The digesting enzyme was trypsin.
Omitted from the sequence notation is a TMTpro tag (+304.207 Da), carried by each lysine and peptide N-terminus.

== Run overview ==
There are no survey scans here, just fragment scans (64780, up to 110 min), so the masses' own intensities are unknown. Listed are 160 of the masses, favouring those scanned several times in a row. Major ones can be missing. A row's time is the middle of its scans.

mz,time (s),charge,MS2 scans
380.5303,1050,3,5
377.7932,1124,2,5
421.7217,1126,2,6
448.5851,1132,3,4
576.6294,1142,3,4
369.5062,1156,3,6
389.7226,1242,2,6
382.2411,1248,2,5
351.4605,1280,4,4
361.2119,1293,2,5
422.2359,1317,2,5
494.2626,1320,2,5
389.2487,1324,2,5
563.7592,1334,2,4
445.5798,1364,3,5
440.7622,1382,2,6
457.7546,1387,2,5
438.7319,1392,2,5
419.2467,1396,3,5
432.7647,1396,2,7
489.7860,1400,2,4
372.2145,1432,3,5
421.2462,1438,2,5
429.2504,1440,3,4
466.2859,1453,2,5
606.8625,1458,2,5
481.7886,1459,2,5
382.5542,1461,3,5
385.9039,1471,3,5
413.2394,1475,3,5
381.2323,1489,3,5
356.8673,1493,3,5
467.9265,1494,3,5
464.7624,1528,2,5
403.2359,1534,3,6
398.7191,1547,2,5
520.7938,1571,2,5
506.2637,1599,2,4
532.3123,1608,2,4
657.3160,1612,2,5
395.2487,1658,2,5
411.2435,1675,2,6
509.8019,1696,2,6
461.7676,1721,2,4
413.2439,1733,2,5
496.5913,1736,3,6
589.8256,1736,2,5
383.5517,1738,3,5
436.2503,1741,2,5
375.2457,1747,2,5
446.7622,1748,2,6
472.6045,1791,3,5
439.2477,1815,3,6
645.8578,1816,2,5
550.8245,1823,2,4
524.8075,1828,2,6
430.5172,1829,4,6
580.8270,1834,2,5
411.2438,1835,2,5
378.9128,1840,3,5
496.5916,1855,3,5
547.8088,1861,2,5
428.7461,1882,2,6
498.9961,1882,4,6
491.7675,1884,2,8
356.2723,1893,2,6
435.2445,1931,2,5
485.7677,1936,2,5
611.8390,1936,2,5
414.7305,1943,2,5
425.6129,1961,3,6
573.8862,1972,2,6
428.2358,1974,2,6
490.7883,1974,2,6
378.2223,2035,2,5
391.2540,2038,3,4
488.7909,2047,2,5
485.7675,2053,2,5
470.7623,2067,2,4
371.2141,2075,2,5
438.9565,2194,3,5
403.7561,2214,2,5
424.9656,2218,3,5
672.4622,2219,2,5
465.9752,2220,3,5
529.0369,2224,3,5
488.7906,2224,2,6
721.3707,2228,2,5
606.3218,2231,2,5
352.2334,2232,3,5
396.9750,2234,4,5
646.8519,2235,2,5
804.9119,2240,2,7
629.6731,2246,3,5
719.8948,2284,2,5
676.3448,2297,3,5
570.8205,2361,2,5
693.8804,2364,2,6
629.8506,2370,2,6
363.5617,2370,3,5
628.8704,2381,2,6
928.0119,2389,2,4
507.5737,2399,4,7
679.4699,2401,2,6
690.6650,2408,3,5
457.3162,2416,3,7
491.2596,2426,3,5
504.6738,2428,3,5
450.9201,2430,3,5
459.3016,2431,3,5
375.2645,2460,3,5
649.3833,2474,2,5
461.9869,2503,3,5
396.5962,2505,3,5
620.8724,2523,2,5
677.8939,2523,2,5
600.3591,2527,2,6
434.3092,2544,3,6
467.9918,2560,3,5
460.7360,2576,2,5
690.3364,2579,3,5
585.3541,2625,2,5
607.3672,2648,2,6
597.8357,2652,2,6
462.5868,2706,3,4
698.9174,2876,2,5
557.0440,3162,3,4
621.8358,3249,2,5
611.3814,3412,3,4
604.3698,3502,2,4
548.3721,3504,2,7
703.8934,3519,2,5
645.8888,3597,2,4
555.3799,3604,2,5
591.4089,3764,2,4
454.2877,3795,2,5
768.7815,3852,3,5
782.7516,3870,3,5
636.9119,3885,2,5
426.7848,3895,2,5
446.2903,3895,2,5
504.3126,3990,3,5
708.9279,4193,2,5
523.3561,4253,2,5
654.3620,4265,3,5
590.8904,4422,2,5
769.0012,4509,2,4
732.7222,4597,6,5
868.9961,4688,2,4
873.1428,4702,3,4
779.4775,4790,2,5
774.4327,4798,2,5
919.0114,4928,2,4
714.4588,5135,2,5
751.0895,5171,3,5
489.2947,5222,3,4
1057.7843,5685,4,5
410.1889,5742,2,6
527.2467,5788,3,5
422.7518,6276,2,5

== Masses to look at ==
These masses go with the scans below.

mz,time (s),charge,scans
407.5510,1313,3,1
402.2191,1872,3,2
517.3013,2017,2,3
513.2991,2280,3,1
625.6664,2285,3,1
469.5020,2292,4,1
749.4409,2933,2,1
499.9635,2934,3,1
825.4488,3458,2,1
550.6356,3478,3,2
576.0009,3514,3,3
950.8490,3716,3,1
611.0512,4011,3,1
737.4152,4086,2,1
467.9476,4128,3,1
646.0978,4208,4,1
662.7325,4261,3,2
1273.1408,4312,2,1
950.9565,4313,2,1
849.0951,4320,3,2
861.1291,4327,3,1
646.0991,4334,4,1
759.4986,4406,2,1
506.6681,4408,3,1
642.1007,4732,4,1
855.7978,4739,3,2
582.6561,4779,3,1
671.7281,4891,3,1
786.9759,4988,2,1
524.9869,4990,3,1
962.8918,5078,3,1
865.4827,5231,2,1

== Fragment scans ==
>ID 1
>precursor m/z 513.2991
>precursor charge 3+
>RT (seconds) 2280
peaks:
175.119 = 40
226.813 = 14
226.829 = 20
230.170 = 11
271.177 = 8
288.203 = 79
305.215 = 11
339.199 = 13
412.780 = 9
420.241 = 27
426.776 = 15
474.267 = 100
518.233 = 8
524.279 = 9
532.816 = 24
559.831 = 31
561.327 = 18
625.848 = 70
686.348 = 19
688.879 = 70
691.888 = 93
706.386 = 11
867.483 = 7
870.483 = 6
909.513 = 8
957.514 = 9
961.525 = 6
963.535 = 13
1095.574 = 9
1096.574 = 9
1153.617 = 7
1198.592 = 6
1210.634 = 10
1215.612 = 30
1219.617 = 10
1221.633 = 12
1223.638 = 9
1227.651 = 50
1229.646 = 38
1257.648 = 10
Call: DKPDGEIR (prob. 95%)
Peak annotations:
175.119,y1+
271.177,y2-NH3+
288.203,y2+
305.215,intact tag
420.241,b1+
426.776,b2++
474.267,y4+
532.816,b4++
559.831,y7++
561.327,b5++
625.848,b6++
686.348,y6+

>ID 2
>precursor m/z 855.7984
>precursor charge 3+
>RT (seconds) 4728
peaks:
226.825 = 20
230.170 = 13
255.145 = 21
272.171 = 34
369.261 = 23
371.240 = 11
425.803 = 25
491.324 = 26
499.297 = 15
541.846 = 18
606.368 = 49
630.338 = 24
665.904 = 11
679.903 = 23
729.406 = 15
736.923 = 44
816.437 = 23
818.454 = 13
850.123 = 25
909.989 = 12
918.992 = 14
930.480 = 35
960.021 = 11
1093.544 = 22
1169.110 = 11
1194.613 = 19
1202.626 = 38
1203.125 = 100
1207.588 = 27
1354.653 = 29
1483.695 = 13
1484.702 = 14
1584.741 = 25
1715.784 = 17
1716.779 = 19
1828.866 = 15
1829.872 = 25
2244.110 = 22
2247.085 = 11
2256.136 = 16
Call: KLMTEFNYNSVMQVPR (prob. 99%)
Peak annotations:
255.145,y2-NH3+
272.171,y2+
369.261,b1++
371.240,y3+
425.803,b2++
491.324,b3++
499.297,y4+
541.846,b4++
606.368,b5++
630.338,y5+
679.903,b6++
729.406,y6+
736.923,b7++
816.437,y7+
818.454,b8++
850.123,prec-NH3+++
909.989,b10-H2O++
918.992,b10++
930.480,y8+
960.021,b11-NH3++
1093.544,y9+
1207.588,y10+
1354.653,y11+
1483.695,y12+
1484.702,y12+ M+1
1584.741,y13+
1715.784,y14+
1716.779,y14+ M+1
1828.866,y15+
1829.872,y15+ M+1

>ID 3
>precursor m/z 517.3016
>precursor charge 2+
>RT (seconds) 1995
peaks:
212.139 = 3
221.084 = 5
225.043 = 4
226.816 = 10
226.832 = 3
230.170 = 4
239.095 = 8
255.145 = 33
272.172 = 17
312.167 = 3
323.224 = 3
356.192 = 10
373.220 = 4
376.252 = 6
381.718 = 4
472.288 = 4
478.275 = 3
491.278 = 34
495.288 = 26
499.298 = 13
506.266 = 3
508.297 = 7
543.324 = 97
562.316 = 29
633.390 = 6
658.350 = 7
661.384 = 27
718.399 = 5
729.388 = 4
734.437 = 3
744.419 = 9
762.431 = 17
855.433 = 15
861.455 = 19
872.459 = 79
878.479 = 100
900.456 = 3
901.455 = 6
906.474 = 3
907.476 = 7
Call: ADAVTPR (prob. 99%)
Peak annotations:
255.145,y2-NH3+
272.172,y2+
356.192,y3-NH3+
373.220,y3+
376.252,b1+
472.288,y4+
491.278,b2+
508.297,prec-H2O++
543.324,y5+
562.316,b3+
633.390,a4+
658.350,y6+
661.384,b4+
734.437,a5+
744.419,b5-H2O+
762.431,b5+

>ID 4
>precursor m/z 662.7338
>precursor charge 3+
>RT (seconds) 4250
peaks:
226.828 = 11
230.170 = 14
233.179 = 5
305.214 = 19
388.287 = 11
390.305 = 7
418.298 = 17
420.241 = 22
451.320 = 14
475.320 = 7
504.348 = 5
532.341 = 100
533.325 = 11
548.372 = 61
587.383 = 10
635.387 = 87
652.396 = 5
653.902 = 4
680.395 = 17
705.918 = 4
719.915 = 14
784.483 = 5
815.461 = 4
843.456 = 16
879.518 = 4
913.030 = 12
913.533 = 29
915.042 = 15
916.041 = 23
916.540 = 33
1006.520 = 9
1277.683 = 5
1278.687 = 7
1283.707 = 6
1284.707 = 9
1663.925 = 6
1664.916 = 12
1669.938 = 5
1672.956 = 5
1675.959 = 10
Call: DLFYYKPK (prob. 99%)
Peak annotations:
305.214,intact tag
420.241,b1+
451.320,y1+
533.325,b2+
548.372,y2+
652.396,a3+
653.902,y5++
680.395,b3+
719.915,b6++
815.461,a4+
843.456,b4+
1006.520,b5+

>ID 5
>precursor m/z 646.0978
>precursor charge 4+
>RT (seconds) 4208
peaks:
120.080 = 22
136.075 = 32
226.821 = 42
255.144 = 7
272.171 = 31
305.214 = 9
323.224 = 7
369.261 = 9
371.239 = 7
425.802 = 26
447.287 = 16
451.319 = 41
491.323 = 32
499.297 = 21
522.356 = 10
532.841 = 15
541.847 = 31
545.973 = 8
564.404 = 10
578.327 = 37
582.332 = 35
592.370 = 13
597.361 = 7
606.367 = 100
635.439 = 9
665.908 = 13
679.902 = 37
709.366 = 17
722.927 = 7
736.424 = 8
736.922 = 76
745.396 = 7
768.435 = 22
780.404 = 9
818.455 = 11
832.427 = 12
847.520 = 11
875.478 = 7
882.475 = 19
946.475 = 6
Relative to scan 2, this peptide measures about 15.99 Da heavier. Recurring here: that scan's b4++, b5++, b6++, b7++, b8++, y2+, y3+ and y4+. Shifted by that mass: scan 2's y6+ to 745.396, y7+ to 832.427, y8+ to 946.475.
Call: KLMTEFNYNSVM[Oxidation]QVPR (prob. 99%)
Peak annotations:
120.080,imm F
136.075,imm Y
255.144,y2-NH3+
272.171,y2+
305.214,intact tag
369.261,b1++
371.239,y3+
425.802,b2++
491.323,b3++
499.297,y4+
532.841,b4-H2O++
541.847,b4++
582.332,y5-CH4SO+
597.361,b5-H2O++
606.367,b5++
679.902,b6++
736.922,b7++
745.396,y6+
768.435,y7-CH4SO+
818.455,b8++
832.427,y7+
875.478,b9++
882.475,y8-CH4SO+
946.475,y8+

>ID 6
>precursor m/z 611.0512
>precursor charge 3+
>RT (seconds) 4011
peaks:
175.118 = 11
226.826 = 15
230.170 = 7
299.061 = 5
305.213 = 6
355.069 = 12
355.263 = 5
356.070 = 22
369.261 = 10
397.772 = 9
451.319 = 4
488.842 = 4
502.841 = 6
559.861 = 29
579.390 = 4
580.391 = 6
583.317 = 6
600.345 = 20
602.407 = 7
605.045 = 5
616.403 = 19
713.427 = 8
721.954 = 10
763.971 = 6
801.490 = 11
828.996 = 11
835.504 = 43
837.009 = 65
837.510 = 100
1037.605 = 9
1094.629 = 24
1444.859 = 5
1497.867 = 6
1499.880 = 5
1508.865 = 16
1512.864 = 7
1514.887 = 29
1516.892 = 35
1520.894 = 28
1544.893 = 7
Call: KGPLNLPNLTR (prob. 99%)
Peak annotations:
175.118,y1+
305.213,intact tag
369.261,b1++
397.772,b2++
502.841,b4++
559.861,b5++
583.317,y5-NH3+
600.345,y5+
605.045,prec-H2O+++
616.403,b6++
713.427,y6+
721.954,b8++
1037.605,y9+
1094.629,y10+

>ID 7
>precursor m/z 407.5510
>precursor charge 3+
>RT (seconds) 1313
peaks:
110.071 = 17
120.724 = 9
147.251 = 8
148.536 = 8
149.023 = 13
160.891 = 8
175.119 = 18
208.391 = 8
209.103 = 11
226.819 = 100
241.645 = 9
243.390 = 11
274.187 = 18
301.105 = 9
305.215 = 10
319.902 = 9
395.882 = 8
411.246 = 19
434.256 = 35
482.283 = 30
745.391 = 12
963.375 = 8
Call: EM[Oxidation]SAAHVR (prob. 99%)
Peak annotations:
110.071,imm H
175.119,y1+
241.645,y4++
274.187,y2+
305.215,intact tag
411.246,y3+
434.256,b1+
482.283,y4+

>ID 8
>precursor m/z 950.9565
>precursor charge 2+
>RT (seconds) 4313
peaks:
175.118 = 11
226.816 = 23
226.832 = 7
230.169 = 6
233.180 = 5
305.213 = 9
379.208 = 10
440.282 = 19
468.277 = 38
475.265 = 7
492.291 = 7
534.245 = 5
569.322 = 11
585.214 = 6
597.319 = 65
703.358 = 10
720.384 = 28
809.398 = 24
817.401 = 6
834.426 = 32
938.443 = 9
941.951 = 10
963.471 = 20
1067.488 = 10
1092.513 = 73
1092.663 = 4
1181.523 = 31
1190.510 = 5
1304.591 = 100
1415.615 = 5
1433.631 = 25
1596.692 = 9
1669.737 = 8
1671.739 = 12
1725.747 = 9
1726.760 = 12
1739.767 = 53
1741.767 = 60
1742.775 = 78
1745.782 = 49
Call: YEPDEENPMLGFR (prob. 99%)
Peak annotations:
175.118,y1+
305.213,intact tag
379.208,y3+
440.282,a1+
468.277,b1+
475.265,y4-NH3+
492.291,y4+
569.322,a2+
585.214,int PDEEN
597.319,b2+
703.358,y6-NH3+
720.384,y6+
809.398,b4+
817.401,y7-NH3+
834.426,y7+
938.443,b5+
941.951,prec-H2O++
963.471,y8+
1067.488,b6+
1092.513,y9+
1181.523,b7+
1190.510,y10-NH3+
1304.591,y11+
1415.615,y12-H2O+
1433.631,y12+

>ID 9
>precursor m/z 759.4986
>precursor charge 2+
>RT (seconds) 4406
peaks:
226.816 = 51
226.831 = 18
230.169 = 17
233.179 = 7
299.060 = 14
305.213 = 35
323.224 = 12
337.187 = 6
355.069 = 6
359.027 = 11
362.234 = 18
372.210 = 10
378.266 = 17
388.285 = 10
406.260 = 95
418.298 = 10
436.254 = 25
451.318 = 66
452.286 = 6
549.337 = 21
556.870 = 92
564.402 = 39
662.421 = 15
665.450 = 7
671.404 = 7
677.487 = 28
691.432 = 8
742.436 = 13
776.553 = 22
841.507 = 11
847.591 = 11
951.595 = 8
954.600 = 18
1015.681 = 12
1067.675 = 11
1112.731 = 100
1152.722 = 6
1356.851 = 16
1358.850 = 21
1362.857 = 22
Call: TPPAAVLLK (prob. 99%)
Peak annotations:
305.213,intact tag
337.187,int PPAA
378.266,a1+
406.260,b1+
436.254,int PPAAV
451.318,y1+
452.286,int PAAVL
549.337,int PPAAVL
556.870,y8++
564.402,y2+
671.404,b4+
677.487,y3+
742.436,b5+
776.553,y4+
841.507,b6+
847.591,y5+
1015.681,y7+
1067.675,b8+
1112.731,y8+

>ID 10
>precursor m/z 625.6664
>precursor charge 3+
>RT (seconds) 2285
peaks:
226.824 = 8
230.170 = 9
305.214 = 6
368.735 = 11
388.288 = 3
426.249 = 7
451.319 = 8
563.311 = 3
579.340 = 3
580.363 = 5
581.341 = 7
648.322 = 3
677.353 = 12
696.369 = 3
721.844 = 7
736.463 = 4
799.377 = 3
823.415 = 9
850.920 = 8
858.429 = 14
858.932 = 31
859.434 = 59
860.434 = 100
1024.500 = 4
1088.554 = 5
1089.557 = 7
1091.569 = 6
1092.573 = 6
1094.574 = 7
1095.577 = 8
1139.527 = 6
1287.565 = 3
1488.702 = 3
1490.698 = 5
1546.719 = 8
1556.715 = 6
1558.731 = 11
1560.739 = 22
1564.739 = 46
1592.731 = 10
Call: GGSGNFAEDREK (prob. 90%)
Peak annotations:
305.214,intact tag
368.735,y3++
426.249,y4++
451.319,y1+
563.311,b4+
580.363,y2+
648.322,b10++
677.353,b5+
736.463,y3+
1024.500,b8+
1139.527,b9+

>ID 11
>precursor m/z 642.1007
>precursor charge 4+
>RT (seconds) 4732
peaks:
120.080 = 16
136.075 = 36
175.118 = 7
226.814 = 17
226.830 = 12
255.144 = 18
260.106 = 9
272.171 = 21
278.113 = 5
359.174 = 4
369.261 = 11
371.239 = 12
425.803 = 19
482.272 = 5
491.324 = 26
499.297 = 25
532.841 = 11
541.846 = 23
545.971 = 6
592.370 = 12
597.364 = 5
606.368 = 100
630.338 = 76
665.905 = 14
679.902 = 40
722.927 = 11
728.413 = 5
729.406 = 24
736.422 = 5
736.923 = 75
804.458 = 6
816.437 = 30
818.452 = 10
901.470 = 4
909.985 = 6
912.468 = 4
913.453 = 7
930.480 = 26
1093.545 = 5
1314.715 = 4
The same neutral mass as scan 2, at another charge and at about the same time. Shared peaks include that scan's y2+, y3+, y4+, y5+, y6+, y7+, y8+ and y9+.
Call: KLMTEFNYNSVMQVPR (prob. 99%)
Peak annotations:
120.080,imm F
136.075,imm Y
175.118,y1+
255.144,y2-NH3+
260.106,int MQ
272.171,y2+
278.113,int NY
359.174,int VMQ
369.261,b1++
371.239,y3+
425.803,b2++
482.272,y4-NH3+
491.324,b3++
499.297,y4+
532.841,b4-H2O++
541.846,b4++
597.364,b5-H2O++
606.368,b5++
630.338,y5+
679.902,b6++
728.413,b7-NH3++
729.406,y6+
736.923,b7++
816.437,y7+
818.452,b8++
909.985,b10-H2O++
912.468,y8-H2O+
913.453,y8-NH3+
930.480,y8+
1093.545,y9+

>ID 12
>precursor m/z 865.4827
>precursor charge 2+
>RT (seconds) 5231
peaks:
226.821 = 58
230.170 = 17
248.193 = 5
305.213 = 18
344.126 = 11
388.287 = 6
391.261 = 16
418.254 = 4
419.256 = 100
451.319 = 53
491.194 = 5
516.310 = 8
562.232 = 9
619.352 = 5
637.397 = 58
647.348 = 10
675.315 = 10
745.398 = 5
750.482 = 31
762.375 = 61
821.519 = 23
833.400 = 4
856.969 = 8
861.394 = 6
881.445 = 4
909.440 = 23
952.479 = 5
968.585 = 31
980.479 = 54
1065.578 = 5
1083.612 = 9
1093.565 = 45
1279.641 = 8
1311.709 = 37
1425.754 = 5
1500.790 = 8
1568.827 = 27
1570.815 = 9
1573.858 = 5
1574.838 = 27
Call: NPMDFALWK (prob. 99%)
Peak annotations:
305.213,intact tag
344.126,int PMD
391.261,a1+
419.256,b1+
451.319,y1+
491.194,int PMDF
516.310,b2+
562.232,int PMDFA
619.352,a3+
637.397,y2+
647.348,b3+
675.315,int PMDFAL
750.482,y3+
762.375,b4+
821.519,y4+
856.969,prec-NH3++
881.445,a5+
909.440,b5+
952.479,a6+
968.585,y5+
980.479,b6+
1083.612,y6+
1093.565,b7+
1279.641,b8+
1311.709,y8+

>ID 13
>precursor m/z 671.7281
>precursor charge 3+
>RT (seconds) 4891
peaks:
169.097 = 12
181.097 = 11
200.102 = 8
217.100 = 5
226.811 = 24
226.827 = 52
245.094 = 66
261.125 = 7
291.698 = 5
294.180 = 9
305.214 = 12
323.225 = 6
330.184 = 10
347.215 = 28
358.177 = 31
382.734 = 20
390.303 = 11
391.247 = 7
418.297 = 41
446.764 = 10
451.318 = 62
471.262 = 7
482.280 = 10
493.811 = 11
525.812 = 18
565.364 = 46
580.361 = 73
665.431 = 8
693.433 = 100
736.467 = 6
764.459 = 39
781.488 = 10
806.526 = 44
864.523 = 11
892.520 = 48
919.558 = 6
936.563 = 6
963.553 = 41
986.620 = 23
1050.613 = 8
Call: LFQAQAPM[Oxidation]ILEK (prob. 99%)
Peak annotations:
169.097,int AP
200.102,int QA
217.100,int PM[Oxidation]-CO
245.094,int PM[Oxidation]
261.125,int M[Oxidation]I
305.214,intact tag
358.177,int PM[Oxidation]I
390.303,a1+
418.297,b1+
451.318,y1+
471.262,int PM[Oxidation]IL
493.811,y6-CH4SO++
525.812,y6++
565.364,b2+
580.361,y2+
665.431,a3+
736.467,a4+
764.459,b4+
806.526,y4+
864.523,a5+
892.520,b5+
963.553,b6+
986.620,y6-CH4SO+
1050.613,y6+

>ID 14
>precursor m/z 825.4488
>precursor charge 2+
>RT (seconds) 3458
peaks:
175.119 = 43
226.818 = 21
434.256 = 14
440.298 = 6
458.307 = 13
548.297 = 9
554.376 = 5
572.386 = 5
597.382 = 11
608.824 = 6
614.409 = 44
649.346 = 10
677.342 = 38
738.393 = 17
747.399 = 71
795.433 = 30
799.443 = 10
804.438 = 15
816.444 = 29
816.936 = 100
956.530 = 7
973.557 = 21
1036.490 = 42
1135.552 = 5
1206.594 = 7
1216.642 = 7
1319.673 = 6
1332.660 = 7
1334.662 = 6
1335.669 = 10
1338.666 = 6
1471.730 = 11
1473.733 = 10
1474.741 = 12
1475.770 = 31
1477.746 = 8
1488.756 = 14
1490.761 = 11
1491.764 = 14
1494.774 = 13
Call: ENEPFDVALRR (prob. 99%)
Peak annotations:
175.119,y1+
434.256,b1+
440.298,int VALR
548.297,b2+
597.382,y5-NH3+
608.824,y10++
614.409,y5+
649.346,a3+
677.342,b3+
738.393,b10++
816.444,prec-H2O++
816.936,prec-NH3++
956.530,y8-NH3+
973.557,y8+
1036.490,b6+
1135.552,b7+
1206.594,b8+
1216.642,y10+
1319.673,b9+
1475.770,b10+

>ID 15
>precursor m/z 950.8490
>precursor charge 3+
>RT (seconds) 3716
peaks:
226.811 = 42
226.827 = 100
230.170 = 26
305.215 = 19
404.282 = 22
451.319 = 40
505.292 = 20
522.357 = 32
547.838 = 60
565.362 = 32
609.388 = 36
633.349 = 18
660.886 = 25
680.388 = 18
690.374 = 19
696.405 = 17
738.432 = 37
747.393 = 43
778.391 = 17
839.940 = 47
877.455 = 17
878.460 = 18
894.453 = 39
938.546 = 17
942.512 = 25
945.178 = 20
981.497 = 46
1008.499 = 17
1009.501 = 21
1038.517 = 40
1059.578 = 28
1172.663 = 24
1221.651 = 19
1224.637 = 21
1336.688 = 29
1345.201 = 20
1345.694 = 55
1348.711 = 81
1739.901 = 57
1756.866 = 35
Call: VKEEPEAGDDITSQEVVLGAR (prob. 90%)
Peak annotations:
305.215,intact tag
404.282,b1+
547.838,b4++
660.886,b6++
696.405,b7++
839.940,b10++
945.178,prec-NH3+++
1059.578,y10+
1172.663,y11+
1756.866,y17+

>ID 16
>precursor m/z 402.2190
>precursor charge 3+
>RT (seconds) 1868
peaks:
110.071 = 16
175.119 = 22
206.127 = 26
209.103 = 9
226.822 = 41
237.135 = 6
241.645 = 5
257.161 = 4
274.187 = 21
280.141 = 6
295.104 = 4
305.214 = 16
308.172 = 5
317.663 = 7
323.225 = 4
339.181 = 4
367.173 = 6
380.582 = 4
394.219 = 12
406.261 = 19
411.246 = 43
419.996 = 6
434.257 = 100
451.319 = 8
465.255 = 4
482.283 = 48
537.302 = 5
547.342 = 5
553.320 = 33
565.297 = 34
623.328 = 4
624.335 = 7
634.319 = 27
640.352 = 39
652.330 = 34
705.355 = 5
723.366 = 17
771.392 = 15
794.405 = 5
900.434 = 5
Against scan 7, the neutral mass is about 16.00 Da lighter. Shared peaks include that scan's b1+, y1+, y2+, y3+, y4+ and y4++.
Call: EMSAAHVR (prob. 99%)
Peak annotations:
110.071,imm H
175.119,y1+
206.127,y3++
209.103,int AH
237.135,int HV
241.645,y4++
257.161,y2-NH3+
274.187,y2+
280.141,int AAH
305.214,intact tag
308.172,int AHV
367.173,int SAAH
394.219,y3-NH3+
406.261,a1+
411.246,y3+
434.257,b1+
465.255,y4-NH3+
482.283,y4+
537.302,a2+
553.320,y5+
565.297,b2+
623.328,y6-NH3+
624.335,a3+
634.319,b3-H2O+
640.352,y6+
652.330,b3+
705.355,b4-H2O+
723.366,b4+
771.392,y7+
794.405,b5+

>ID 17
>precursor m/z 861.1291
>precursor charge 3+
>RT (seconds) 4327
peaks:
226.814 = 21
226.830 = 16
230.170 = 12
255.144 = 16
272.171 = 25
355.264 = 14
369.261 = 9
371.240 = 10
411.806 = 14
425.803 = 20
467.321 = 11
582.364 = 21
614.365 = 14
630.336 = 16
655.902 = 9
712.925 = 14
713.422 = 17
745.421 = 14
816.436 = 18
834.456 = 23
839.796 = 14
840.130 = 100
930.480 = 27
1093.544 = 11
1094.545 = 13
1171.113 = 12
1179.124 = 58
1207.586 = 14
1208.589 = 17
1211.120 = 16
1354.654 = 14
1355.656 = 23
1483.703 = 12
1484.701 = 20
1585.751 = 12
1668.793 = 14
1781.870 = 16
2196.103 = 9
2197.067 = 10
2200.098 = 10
The same neutral mass as scan 5, in a different charge state, but 2 min later. A modification may sit on another residue here, which would move the fragments between the two sites. The peaks in common include that scan's b1++, b2++, y2+ and y3+.
Call: KLM[Oxidation]TEFNYNSVMQVPR (prob. 99%)
Peak annotations:
255.144,y2-NH3+
272.171,y2+
369.261,b1++
371.240,y3+
425.803,b2++
614.365,b5++
630.336,y5+
816.436,y7+
839.796,prec-CH4SO+++
930.480,y8+
1093.544,y9+
1094.545,y9+ M+1
1207.586,y10+
1208.589,y10+ M+1
1354.654,y11+
1355.656,y11+ M+1
1483.703,y12+
1484.701,y12+ M+1

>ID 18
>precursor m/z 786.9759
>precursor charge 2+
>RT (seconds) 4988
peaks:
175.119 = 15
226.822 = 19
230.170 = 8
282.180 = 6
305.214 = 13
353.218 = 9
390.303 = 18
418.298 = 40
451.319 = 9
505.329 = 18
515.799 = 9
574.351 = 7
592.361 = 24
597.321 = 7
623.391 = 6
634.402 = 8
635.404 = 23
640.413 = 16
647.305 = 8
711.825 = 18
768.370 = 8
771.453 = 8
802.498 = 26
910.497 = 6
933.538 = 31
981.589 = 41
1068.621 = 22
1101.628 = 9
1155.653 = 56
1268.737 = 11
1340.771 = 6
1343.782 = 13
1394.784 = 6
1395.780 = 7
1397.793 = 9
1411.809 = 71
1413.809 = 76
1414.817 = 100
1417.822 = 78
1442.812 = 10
Call: LSSPIMPAIAIR (prob. 99%)
Peak annotations:
175.119,y1+
282.180,int PAI
305.214,intact tag
353.218,int PAIA
390.303,a1+
418.298,b1+
505.329,b2+
574.351,b3-H2O+
592.361,b3+
623.391,y6-NH3+
640.413,y6+
771.453,y7+
802.498,b5+
933.538,b6+
981.589,y9+
1068.621,y10+
1101.628,b8+
1155.653,y11+

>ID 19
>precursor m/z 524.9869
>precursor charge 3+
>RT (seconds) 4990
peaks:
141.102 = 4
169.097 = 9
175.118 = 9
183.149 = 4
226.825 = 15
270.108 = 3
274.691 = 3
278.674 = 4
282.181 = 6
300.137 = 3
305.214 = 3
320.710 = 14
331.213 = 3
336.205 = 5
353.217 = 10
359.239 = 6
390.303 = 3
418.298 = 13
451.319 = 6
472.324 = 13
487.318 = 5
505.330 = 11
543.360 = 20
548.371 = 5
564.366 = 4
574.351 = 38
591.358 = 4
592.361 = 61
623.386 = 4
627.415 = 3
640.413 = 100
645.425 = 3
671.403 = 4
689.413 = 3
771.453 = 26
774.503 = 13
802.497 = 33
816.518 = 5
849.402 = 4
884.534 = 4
The same neutral mass as scan 18, in a different charge state and at about the same time. Shared peaks include that scan's b1+, b2+, b3+, b5+, y1+, y6+ and y7+.
Call: LSSPIMPAIAIR (prob. 99%)
Peak annotations:
141.102,int PA-CO
169.097,int PA
175.118,y1+
282.181,int PAI
300.137,int MPA
305.214,intact tag
320.710,y6++
353.217,int PAIA
359.239,y3+
390.303,a1+
418.298,b1+
472.324,y4+
487.318,b2-H2O+
505.330,b2+
543.360,y5+
564.366,a3+
574.351,b3-H2O+
592.361,b3+
623.386,y6-NH3+
640.413,y6+
671.403,b4-H2O+
689.413,b4+
771.453,y7+
774.503,a5+
802.497,b5+
884.534,y8+

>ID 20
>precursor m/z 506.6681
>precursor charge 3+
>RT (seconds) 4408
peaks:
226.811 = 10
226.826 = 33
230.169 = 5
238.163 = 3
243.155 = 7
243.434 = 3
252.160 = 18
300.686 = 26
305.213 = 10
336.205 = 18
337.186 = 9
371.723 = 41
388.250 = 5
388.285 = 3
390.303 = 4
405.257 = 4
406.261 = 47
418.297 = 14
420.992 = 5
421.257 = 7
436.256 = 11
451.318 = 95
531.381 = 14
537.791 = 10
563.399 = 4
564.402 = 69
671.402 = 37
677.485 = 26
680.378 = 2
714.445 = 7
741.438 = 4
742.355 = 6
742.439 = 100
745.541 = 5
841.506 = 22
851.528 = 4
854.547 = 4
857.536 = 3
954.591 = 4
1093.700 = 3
The same neutral mass as scan 9, at another charge and at about the same time. Recurring here: scan 9's b1+, b4+, b5+, b6+, y1+, y2+ and y3+.
Call: TPPAAVLLK (prob. 99%)
Peak annotations:
305.213,intact tag
337.186,int PPAA
406.261,b1+
436.256,int PPAAV
451.318,y1+
564.402,y2+
671.402,b4+
677.485,y3+
714.445,a5+
742.439,b5+
841.506,b6+
954.591,b7+

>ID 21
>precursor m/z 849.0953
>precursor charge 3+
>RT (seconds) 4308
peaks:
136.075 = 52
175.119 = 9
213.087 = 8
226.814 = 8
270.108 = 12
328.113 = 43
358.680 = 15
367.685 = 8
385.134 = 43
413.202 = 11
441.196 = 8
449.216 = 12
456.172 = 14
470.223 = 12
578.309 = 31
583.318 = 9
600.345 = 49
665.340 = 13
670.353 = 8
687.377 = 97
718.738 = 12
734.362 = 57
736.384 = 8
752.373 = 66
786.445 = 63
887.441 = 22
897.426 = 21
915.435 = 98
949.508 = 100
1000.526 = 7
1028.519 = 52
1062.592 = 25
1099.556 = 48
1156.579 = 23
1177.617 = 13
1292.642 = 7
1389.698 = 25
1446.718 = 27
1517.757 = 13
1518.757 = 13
Call: SADSSYLAGPDDIYVSPSQIR (prob. 99%)
Peak annotations:
136.075,imm Y
175.119,y1+
213.087,int PD
270.108,int GPD
328.113,int PDD
385.134,int GPDD
441.196,int PDDI
578.309,b3+
583.318,y5-NH3+
600.345,y5+
665.340,b4+
670.353,y6-NH3+
687.377,y6+
734.362,b5-H2O+
752.373,b5+
786.445,y7+
887.441,a6+
897.426,b6-H2O+
915.435,b6+
949.508,y8+
1000.526,a7+
1028.519,b7+
1062.592,y9+
1099.556,b8+
1156.579,b9+
1177.617,y10+
1292.642,y11+
1389.698,y12+
1446.718,y13+
1517.757,y14+
1518.757,y14+ M+1

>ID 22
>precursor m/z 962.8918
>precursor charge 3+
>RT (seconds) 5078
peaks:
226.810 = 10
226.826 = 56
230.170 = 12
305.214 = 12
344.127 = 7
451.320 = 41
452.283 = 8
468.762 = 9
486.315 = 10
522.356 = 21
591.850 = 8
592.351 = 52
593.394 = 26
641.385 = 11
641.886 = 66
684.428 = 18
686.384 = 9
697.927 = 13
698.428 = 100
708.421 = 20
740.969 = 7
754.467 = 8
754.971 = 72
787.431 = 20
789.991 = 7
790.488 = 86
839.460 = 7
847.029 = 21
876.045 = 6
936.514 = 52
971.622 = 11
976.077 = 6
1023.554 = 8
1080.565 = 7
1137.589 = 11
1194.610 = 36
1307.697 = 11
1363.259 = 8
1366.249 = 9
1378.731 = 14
Call: SFKPDVIIALGGGSPMDAAK (prob. 99%)
Peak annotations:
305.214,intact tag
344.127,int PMD
451.320,y1+
468.762,y6++
486.315,b3++
522.356,y2+
592.351,b5++
593.394,y3+
641.886,b6++
698.428,b7++
708.421,y4+
754.971,b8++
790.488,b9++
839.460,y5+
847.029,b10++
936.514,y6+
971.622,b3+
976.077,b14++
1023.554,y7+
1080.565,y8+
1137.589,y9+
1194.610,y10+
1307.697,y11+
1378.731,y12+

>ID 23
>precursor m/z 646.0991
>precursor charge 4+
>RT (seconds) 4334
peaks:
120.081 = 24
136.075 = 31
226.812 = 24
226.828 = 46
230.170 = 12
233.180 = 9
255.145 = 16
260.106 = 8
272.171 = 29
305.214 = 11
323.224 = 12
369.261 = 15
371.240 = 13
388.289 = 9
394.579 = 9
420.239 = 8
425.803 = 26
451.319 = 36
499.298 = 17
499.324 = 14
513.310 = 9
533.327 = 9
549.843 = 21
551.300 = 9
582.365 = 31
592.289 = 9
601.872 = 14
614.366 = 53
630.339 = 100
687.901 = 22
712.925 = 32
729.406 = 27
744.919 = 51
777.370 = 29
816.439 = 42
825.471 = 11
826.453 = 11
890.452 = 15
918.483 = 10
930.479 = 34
Same neutral mass as scan 17, in a different charge state and at about the same time. Recurring here: that scan's b1++, b2++, b5++, y2+, y3+, y5+, y7+ and y8+.
Call: KLM[Oxidation]TEFNYNSVMQVPR (prob. 99%)
Peak annotations:
120.081,imm F
136.075,imm Y
255.145,y2-NH3+
260.106,int MQ
272.171,y2+
305.214,intact tag
369.261,b1++
371.240,y3+
425.803,b2++
499.298,y4+
499.324,b3++
549.843,b4++
614.366,b5++
630.339,y5+
687.901,b6++
729.406,y6+
744.919,b7++
816.439,y7+
826.453,b8++
918.483,b10-NH3++
930.479,y8+

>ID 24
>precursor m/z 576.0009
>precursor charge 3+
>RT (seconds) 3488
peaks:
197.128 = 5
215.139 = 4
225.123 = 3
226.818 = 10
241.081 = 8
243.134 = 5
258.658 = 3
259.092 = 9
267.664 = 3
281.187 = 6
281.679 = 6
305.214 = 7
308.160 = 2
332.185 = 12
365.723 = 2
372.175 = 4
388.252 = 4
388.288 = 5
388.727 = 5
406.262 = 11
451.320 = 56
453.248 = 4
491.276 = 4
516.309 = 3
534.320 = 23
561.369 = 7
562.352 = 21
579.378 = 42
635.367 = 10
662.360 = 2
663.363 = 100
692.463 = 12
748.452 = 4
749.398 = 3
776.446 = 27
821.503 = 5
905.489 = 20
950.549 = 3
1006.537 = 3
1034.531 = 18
Call: TQQ[Deamidated]IEELQK (prob. 99%)
Peak annotations:
215.139,int Q[Deamidated]I-CO
241.081,int EE-H2O
243.134,int Q[Deamidated]I
259.092,int EE
281.679,y2-NH3++
305.214,intact tag
372.175,int Q[Deamidated]IE
406.262,b1+
451.320,y1+
516.309,b2-H2O+
534.320,b2+
561.369,y2-H2O+
562.352,y2-NH3+
579.378,y2+
635.367,a3+
663.363,b3+
692.463,y3+
748.452,a4+
776.446,b4+
821.503,y4+
905.489,b5+
950.549,y5+
1006.537,a6+
1034.531,b6+

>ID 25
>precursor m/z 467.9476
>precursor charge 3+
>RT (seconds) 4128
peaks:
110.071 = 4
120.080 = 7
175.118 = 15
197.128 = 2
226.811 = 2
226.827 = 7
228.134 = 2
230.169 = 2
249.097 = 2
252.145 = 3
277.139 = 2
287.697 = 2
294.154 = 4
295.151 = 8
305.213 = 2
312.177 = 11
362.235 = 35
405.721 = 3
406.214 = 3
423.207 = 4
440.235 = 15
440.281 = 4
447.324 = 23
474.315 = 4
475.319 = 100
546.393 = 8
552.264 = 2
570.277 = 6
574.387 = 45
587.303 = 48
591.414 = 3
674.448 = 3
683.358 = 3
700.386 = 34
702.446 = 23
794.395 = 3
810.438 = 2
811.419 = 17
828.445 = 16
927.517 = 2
Call: GLVQIFQHR (prob. 99%)
Peak annotations:
110.071,imm H
120.080,imm F
175.118,y1+
228.134,int VQ
294.154,y4++
295.151,y2-NH3+
305.213,intact tag
312.177,y2+
362.235,b1+
406.214,y6-NH3++
423.207,y3-NH3+
440.235,y3+
447.324,a2+
475.319,b2+
546.393,a3+
570.277,y4-NH3+
574.387,b3+
587.303,y4+
674.448,a4+
683.358,y5-NH3+
700.386,y5+
702.446,b4+
811.419,y6-NH3+
828.445,y6+
927.517,y7+

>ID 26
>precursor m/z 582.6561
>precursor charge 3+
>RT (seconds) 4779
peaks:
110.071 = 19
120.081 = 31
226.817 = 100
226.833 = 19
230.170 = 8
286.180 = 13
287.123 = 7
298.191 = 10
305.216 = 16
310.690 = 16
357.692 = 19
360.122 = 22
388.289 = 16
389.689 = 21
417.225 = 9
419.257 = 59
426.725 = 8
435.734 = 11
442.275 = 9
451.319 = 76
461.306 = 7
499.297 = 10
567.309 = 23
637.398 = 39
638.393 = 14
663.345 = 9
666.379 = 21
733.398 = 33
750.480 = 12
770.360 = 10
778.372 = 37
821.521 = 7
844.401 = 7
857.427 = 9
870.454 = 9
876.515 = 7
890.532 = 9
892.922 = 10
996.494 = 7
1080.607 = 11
Relative to scan 12, this peptide measures about 16.00 Da heavier. Shared peaks include that scan's b1+, y1+, y2+, y3+ and y4+. Moved by the same mass: that scan's b3+ to 663.345, b4+ to 778.372.
Call: NPM[Oxidation]DFALWK (prob. 99%)
Peak annotations:
120.081,imm F
305.216,intact tag
310.690,y2-NH3++
360.122,int PM[Oxidation]D
419.257,b1+
451.319,y1+
637.398,y2+
663.345,b3+
750.480,y3+
778.372,b4+
821.521,y4+

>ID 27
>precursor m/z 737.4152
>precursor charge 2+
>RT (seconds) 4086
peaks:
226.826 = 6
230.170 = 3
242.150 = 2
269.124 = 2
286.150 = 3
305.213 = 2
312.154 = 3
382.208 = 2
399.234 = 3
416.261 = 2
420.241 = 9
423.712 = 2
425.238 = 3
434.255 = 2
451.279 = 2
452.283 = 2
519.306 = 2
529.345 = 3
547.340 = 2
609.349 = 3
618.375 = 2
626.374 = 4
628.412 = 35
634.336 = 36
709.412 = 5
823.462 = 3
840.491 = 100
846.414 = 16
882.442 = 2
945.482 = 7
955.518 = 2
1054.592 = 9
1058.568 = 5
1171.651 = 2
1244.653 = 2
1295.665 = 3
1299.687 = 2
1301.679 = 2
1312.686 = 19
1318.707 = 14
Call: DVDPDVLLQR (prob. 99%)
Peak annotations:
242.150,int LQ
286.150,y2-NH3+
305.213,intact tag
312.154,int VDP
399.234,y3-NH3+
416.261,y3+
420.241,b1+
425.238,int PDVL
519.306,b2+
529.345,y4+
628.412,y5+
634.336,b3+
823.462,y7-NH3+
840.491,y7+
846.414,b5+
945.482,b6+
955.518,y8+
1054.592,y9+
1058.568,b7+
1171.651,b8+

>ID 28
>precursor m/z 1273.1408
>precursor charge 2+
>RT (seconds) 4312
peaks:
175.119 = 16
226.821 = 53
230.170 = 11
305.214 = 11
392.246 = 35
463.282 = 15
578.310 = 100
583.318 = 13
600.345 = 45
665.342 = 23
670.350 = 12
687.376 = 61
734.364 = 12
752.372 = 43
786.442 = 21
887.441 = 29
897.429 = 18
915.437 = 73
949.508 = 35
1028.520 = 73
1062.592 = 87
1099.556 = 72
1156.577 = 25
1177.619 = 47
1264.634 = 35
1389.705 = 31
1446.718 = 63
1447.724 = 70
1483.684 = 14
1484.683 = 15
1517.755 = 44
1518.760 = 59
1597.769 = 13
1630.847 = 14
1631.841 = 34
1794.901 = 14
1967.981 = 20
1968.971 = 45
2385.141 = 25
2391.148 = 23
The same neutral mass as scan 21, in a different charge state and at about the same time. Recurring here: scan 21's y6+, y7+, y8+, y9+, y10+, y12+, y13+ and y14+.
Call: SADSSYLAGPDDIYVSPSQIR (prob. 99%)
Peak annotations:
175.119,y1+
305.214,intact tag
392.246,b1+
463.282,b2+
578.310,b3+
583.318,y5-NH3+
600.345,y5+
665.342,b4+
670.350,y6-NH3+
687.376,y6+
734.364,b5-H2O+
752.372,b5+
786.442,y7+
887.441,a6+
897.429,b6-H2O+
915.437,b6+
949.508,y8+
1028.520,b7+
1062.592,y9+
1099.556,b8+
1156.577,b9+
1177.619,y10+
1264.634,prec-NH3++
1389.705,y12+
1446.718,y13+
1447.724,y13+ M+1
1483.684,b12+
1484.683,b12+ M+1
1517.755,y14+
1518.760,y14+ M+1
1630.847,y15+
1967.981,y18+
1968.971,y18+ M+1

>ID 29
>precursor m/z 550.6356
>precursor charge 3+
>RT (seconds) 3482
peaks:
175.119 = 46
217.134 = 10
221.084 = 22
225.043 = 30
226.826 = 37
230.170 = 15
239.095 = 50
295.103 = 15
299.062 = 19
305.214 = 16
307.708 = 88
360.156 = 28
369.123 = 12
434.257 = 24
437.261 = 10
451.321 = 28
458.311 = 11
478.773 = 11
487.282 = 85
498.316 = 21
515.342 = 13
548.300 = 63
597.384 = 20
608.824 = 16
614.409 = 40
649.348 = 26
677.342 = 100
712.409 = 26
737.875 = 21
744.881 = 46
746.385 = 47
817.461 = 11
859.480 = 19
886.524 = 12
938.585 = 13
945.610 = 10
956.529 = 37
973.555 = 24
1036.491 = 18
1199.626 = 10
Same neutral mass as scan 14, in a different charge state and at about the same time. Recurring here: scan 14's b1+, b2+, b3+, b6+, y1+, y5+, y8+ and y10++.
Call: ENEPFDVALRR (prob. 99%)
Peak annotations:
175.119,y1+
305.214,intact tag
307.708,y5++
360.156,int PFD
434.257,b1+
478.773,y8-NH3++
487.282,y8++
498.316,y4-NH3+
515.342,y4+
548.300,b2+
597.384,y5-NH3+
608.824,y10++
614.409,y5+
649.348,a3+
677.342,b3+
712.409,y6-NH3+
859.480,y7-NH3+
956.529,y8-NH3+
973.555,y8+
1036.491,b6+
1199.626,y10-NH3+

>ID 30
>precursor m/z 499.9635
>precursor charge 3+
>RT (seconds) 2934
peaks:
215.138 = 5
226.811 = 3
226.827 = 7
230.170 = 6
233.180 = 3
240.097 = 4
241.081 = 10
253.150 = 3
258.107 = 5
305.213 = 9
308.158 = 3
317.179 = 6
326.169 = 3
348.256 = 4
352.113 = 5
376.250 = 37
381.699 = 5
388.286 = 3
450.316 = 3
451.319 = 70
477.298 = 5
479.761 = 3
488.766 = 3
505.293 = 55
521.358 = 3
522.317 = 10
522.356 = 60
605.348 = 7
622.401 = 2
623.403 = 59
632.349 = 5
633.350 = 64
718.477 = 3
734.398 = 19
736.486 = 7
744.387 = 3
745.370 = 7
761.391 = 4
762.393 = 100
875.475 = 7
Call: AEQELTAK (prob. 99%)
Peak annotations:
215.138,int LT
240.097,int EQ-H2O
258.107,int EQ
305.213,intact tag
348.256,a1+
376.250,b1+
451.319,y1+
477.298,a2+
505.293,b2+
522.356,y2+
623.403,y3+
633.350,b3+
718.477,y4-H2O+
734.398,a4+
736.486,y4+
744.387,b4-H2O+
745.370,b4-NH3+
762.393,b4+
875.475,b5+

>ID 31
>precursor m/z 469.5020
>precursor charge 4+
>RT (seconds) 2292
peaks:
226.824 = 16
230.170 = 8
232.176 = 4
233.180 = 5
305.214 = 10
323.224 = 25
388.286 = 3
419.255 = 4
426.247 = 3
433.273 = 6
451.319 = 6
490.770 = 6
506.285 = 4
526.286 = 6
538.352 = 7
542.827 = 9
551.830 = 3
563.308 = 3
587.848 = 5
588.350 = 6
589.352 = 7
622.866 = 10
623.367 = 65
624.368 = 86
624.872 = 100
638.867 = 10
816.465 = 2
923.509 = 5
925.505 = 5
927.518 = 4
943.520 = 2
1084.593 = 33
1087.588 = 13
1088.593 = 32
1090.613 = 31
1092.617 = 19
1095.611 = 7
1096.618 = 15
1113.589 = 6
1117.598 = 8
Same neutral mass as scan 10, in a different charge state and at about the same time. The peaks in common include that scan's b4+, y1+ and y4++.
Call: GGSGNFAEDREK (prob. 90%)
Peak annotations:
305.214,intact tag
419.255,b2+
426.247,y4++
451.319,y1+
490.770,y5++
506.285,b3+
526.286,y6++
563.308,b4+

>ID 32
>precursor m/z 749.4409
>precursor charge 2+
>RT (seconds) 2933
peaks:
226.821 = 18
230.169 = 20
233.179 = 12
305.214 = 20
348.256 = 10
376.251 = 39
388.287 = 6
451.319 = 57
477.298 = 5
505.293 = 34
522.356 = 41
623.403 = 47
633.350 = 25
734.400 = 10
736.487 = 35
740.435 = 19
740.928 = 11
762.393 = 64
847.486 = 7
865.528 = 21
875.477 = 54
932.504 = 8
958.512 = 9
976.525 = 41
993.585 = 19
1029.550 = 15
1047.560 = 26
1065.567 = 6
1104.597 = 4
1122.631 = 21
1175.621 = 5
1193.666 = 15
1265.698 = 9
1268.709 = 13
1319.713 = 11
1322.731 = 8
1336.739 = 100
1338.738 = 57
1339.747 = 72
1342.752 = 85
Same neutral mass as scan 30, at another charge and at about the same time. Shared peaks include that scan's b2+, b3+, b4+, b5+, y1+, y2+, y3+ and y4+.
Call: AEQELTAK (prob. 99%)
Peak annotations:
305.214,intact tag
348.256,a1+
376.251,b1+
451.319,y1+
477.298,a2+
505.293,b2+
522.356,y2+
623.403,y3+
633.350,b3+
734.400,a4+
736.487,y4+
740.435,prec-H2O++
740.928,prec-NH3++
762.393,b4+
847.486,a5+
865.528,y5+
875.477,b5+
958.512,b6-H2O+
976.525,b6+
993.585,y6+
1029.550,b7-H2O+
1047.560,b7+
1122.631,y7+

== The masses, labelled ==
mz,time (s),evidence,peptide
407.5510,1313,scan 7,EM[Oxidation]SAAHVR
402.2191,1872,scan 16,EMSAAHVR
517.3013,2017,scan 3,ADAVTPR
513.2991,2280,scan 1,DKPDGEIR
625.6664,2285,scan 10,GGSGNFAEDREK
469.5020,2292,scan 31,GGSGNFAEDREK
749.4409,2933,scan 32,AEQELTAK
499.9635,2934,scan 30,AEQELTAK
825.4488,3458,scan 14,ENEPFDVALRR
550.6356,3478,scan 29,ENEPFDVALRR
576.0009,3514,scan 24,TQQ[Deamidated]IEELQK
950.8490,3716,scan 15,VKEEPEAGDDITSQEVVLGAR
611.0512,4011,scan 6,KGPLNLPNLTR
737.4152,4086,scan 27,DVDPDVLLQR
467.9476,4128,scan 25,GLVQIFQHR
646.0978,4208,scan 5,KLMTEFNYNSVM[Oxidation]QVPR
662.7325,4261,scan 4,DLFYYKPK
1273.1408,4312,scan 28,SADSSYLAGPDDIYVSPSQIR
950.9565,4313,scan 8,YEPDEENPMLGFR
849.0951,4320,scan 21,SADSSYLAGPDDIYVSPSQIR
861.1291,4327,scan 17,KLM[Oxidation]TEFNYNSVMQVPR
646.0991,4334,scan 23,KLM[Oxidation]TEFNYNSVMQVPR
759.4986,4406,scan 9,TPPAAVLLK
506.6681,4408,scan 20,TPPAAVLLK
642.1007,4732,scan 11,KLMTEFNYNSVMQVPR
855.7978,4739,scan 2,KLMTEFNYNSVMQVPR
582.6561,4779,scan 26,NPM[Oxidation]DFALWK
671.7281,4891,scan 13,LFQAQAPM[Oxidation]ILEK
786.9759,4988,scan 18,LSSPIMPAIAIR
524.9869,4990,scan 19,LSSPIMPAIAIR
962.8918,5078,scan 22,SFKPDVIIALGGGSPMDAAK
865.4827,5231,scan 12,NPMDFALWK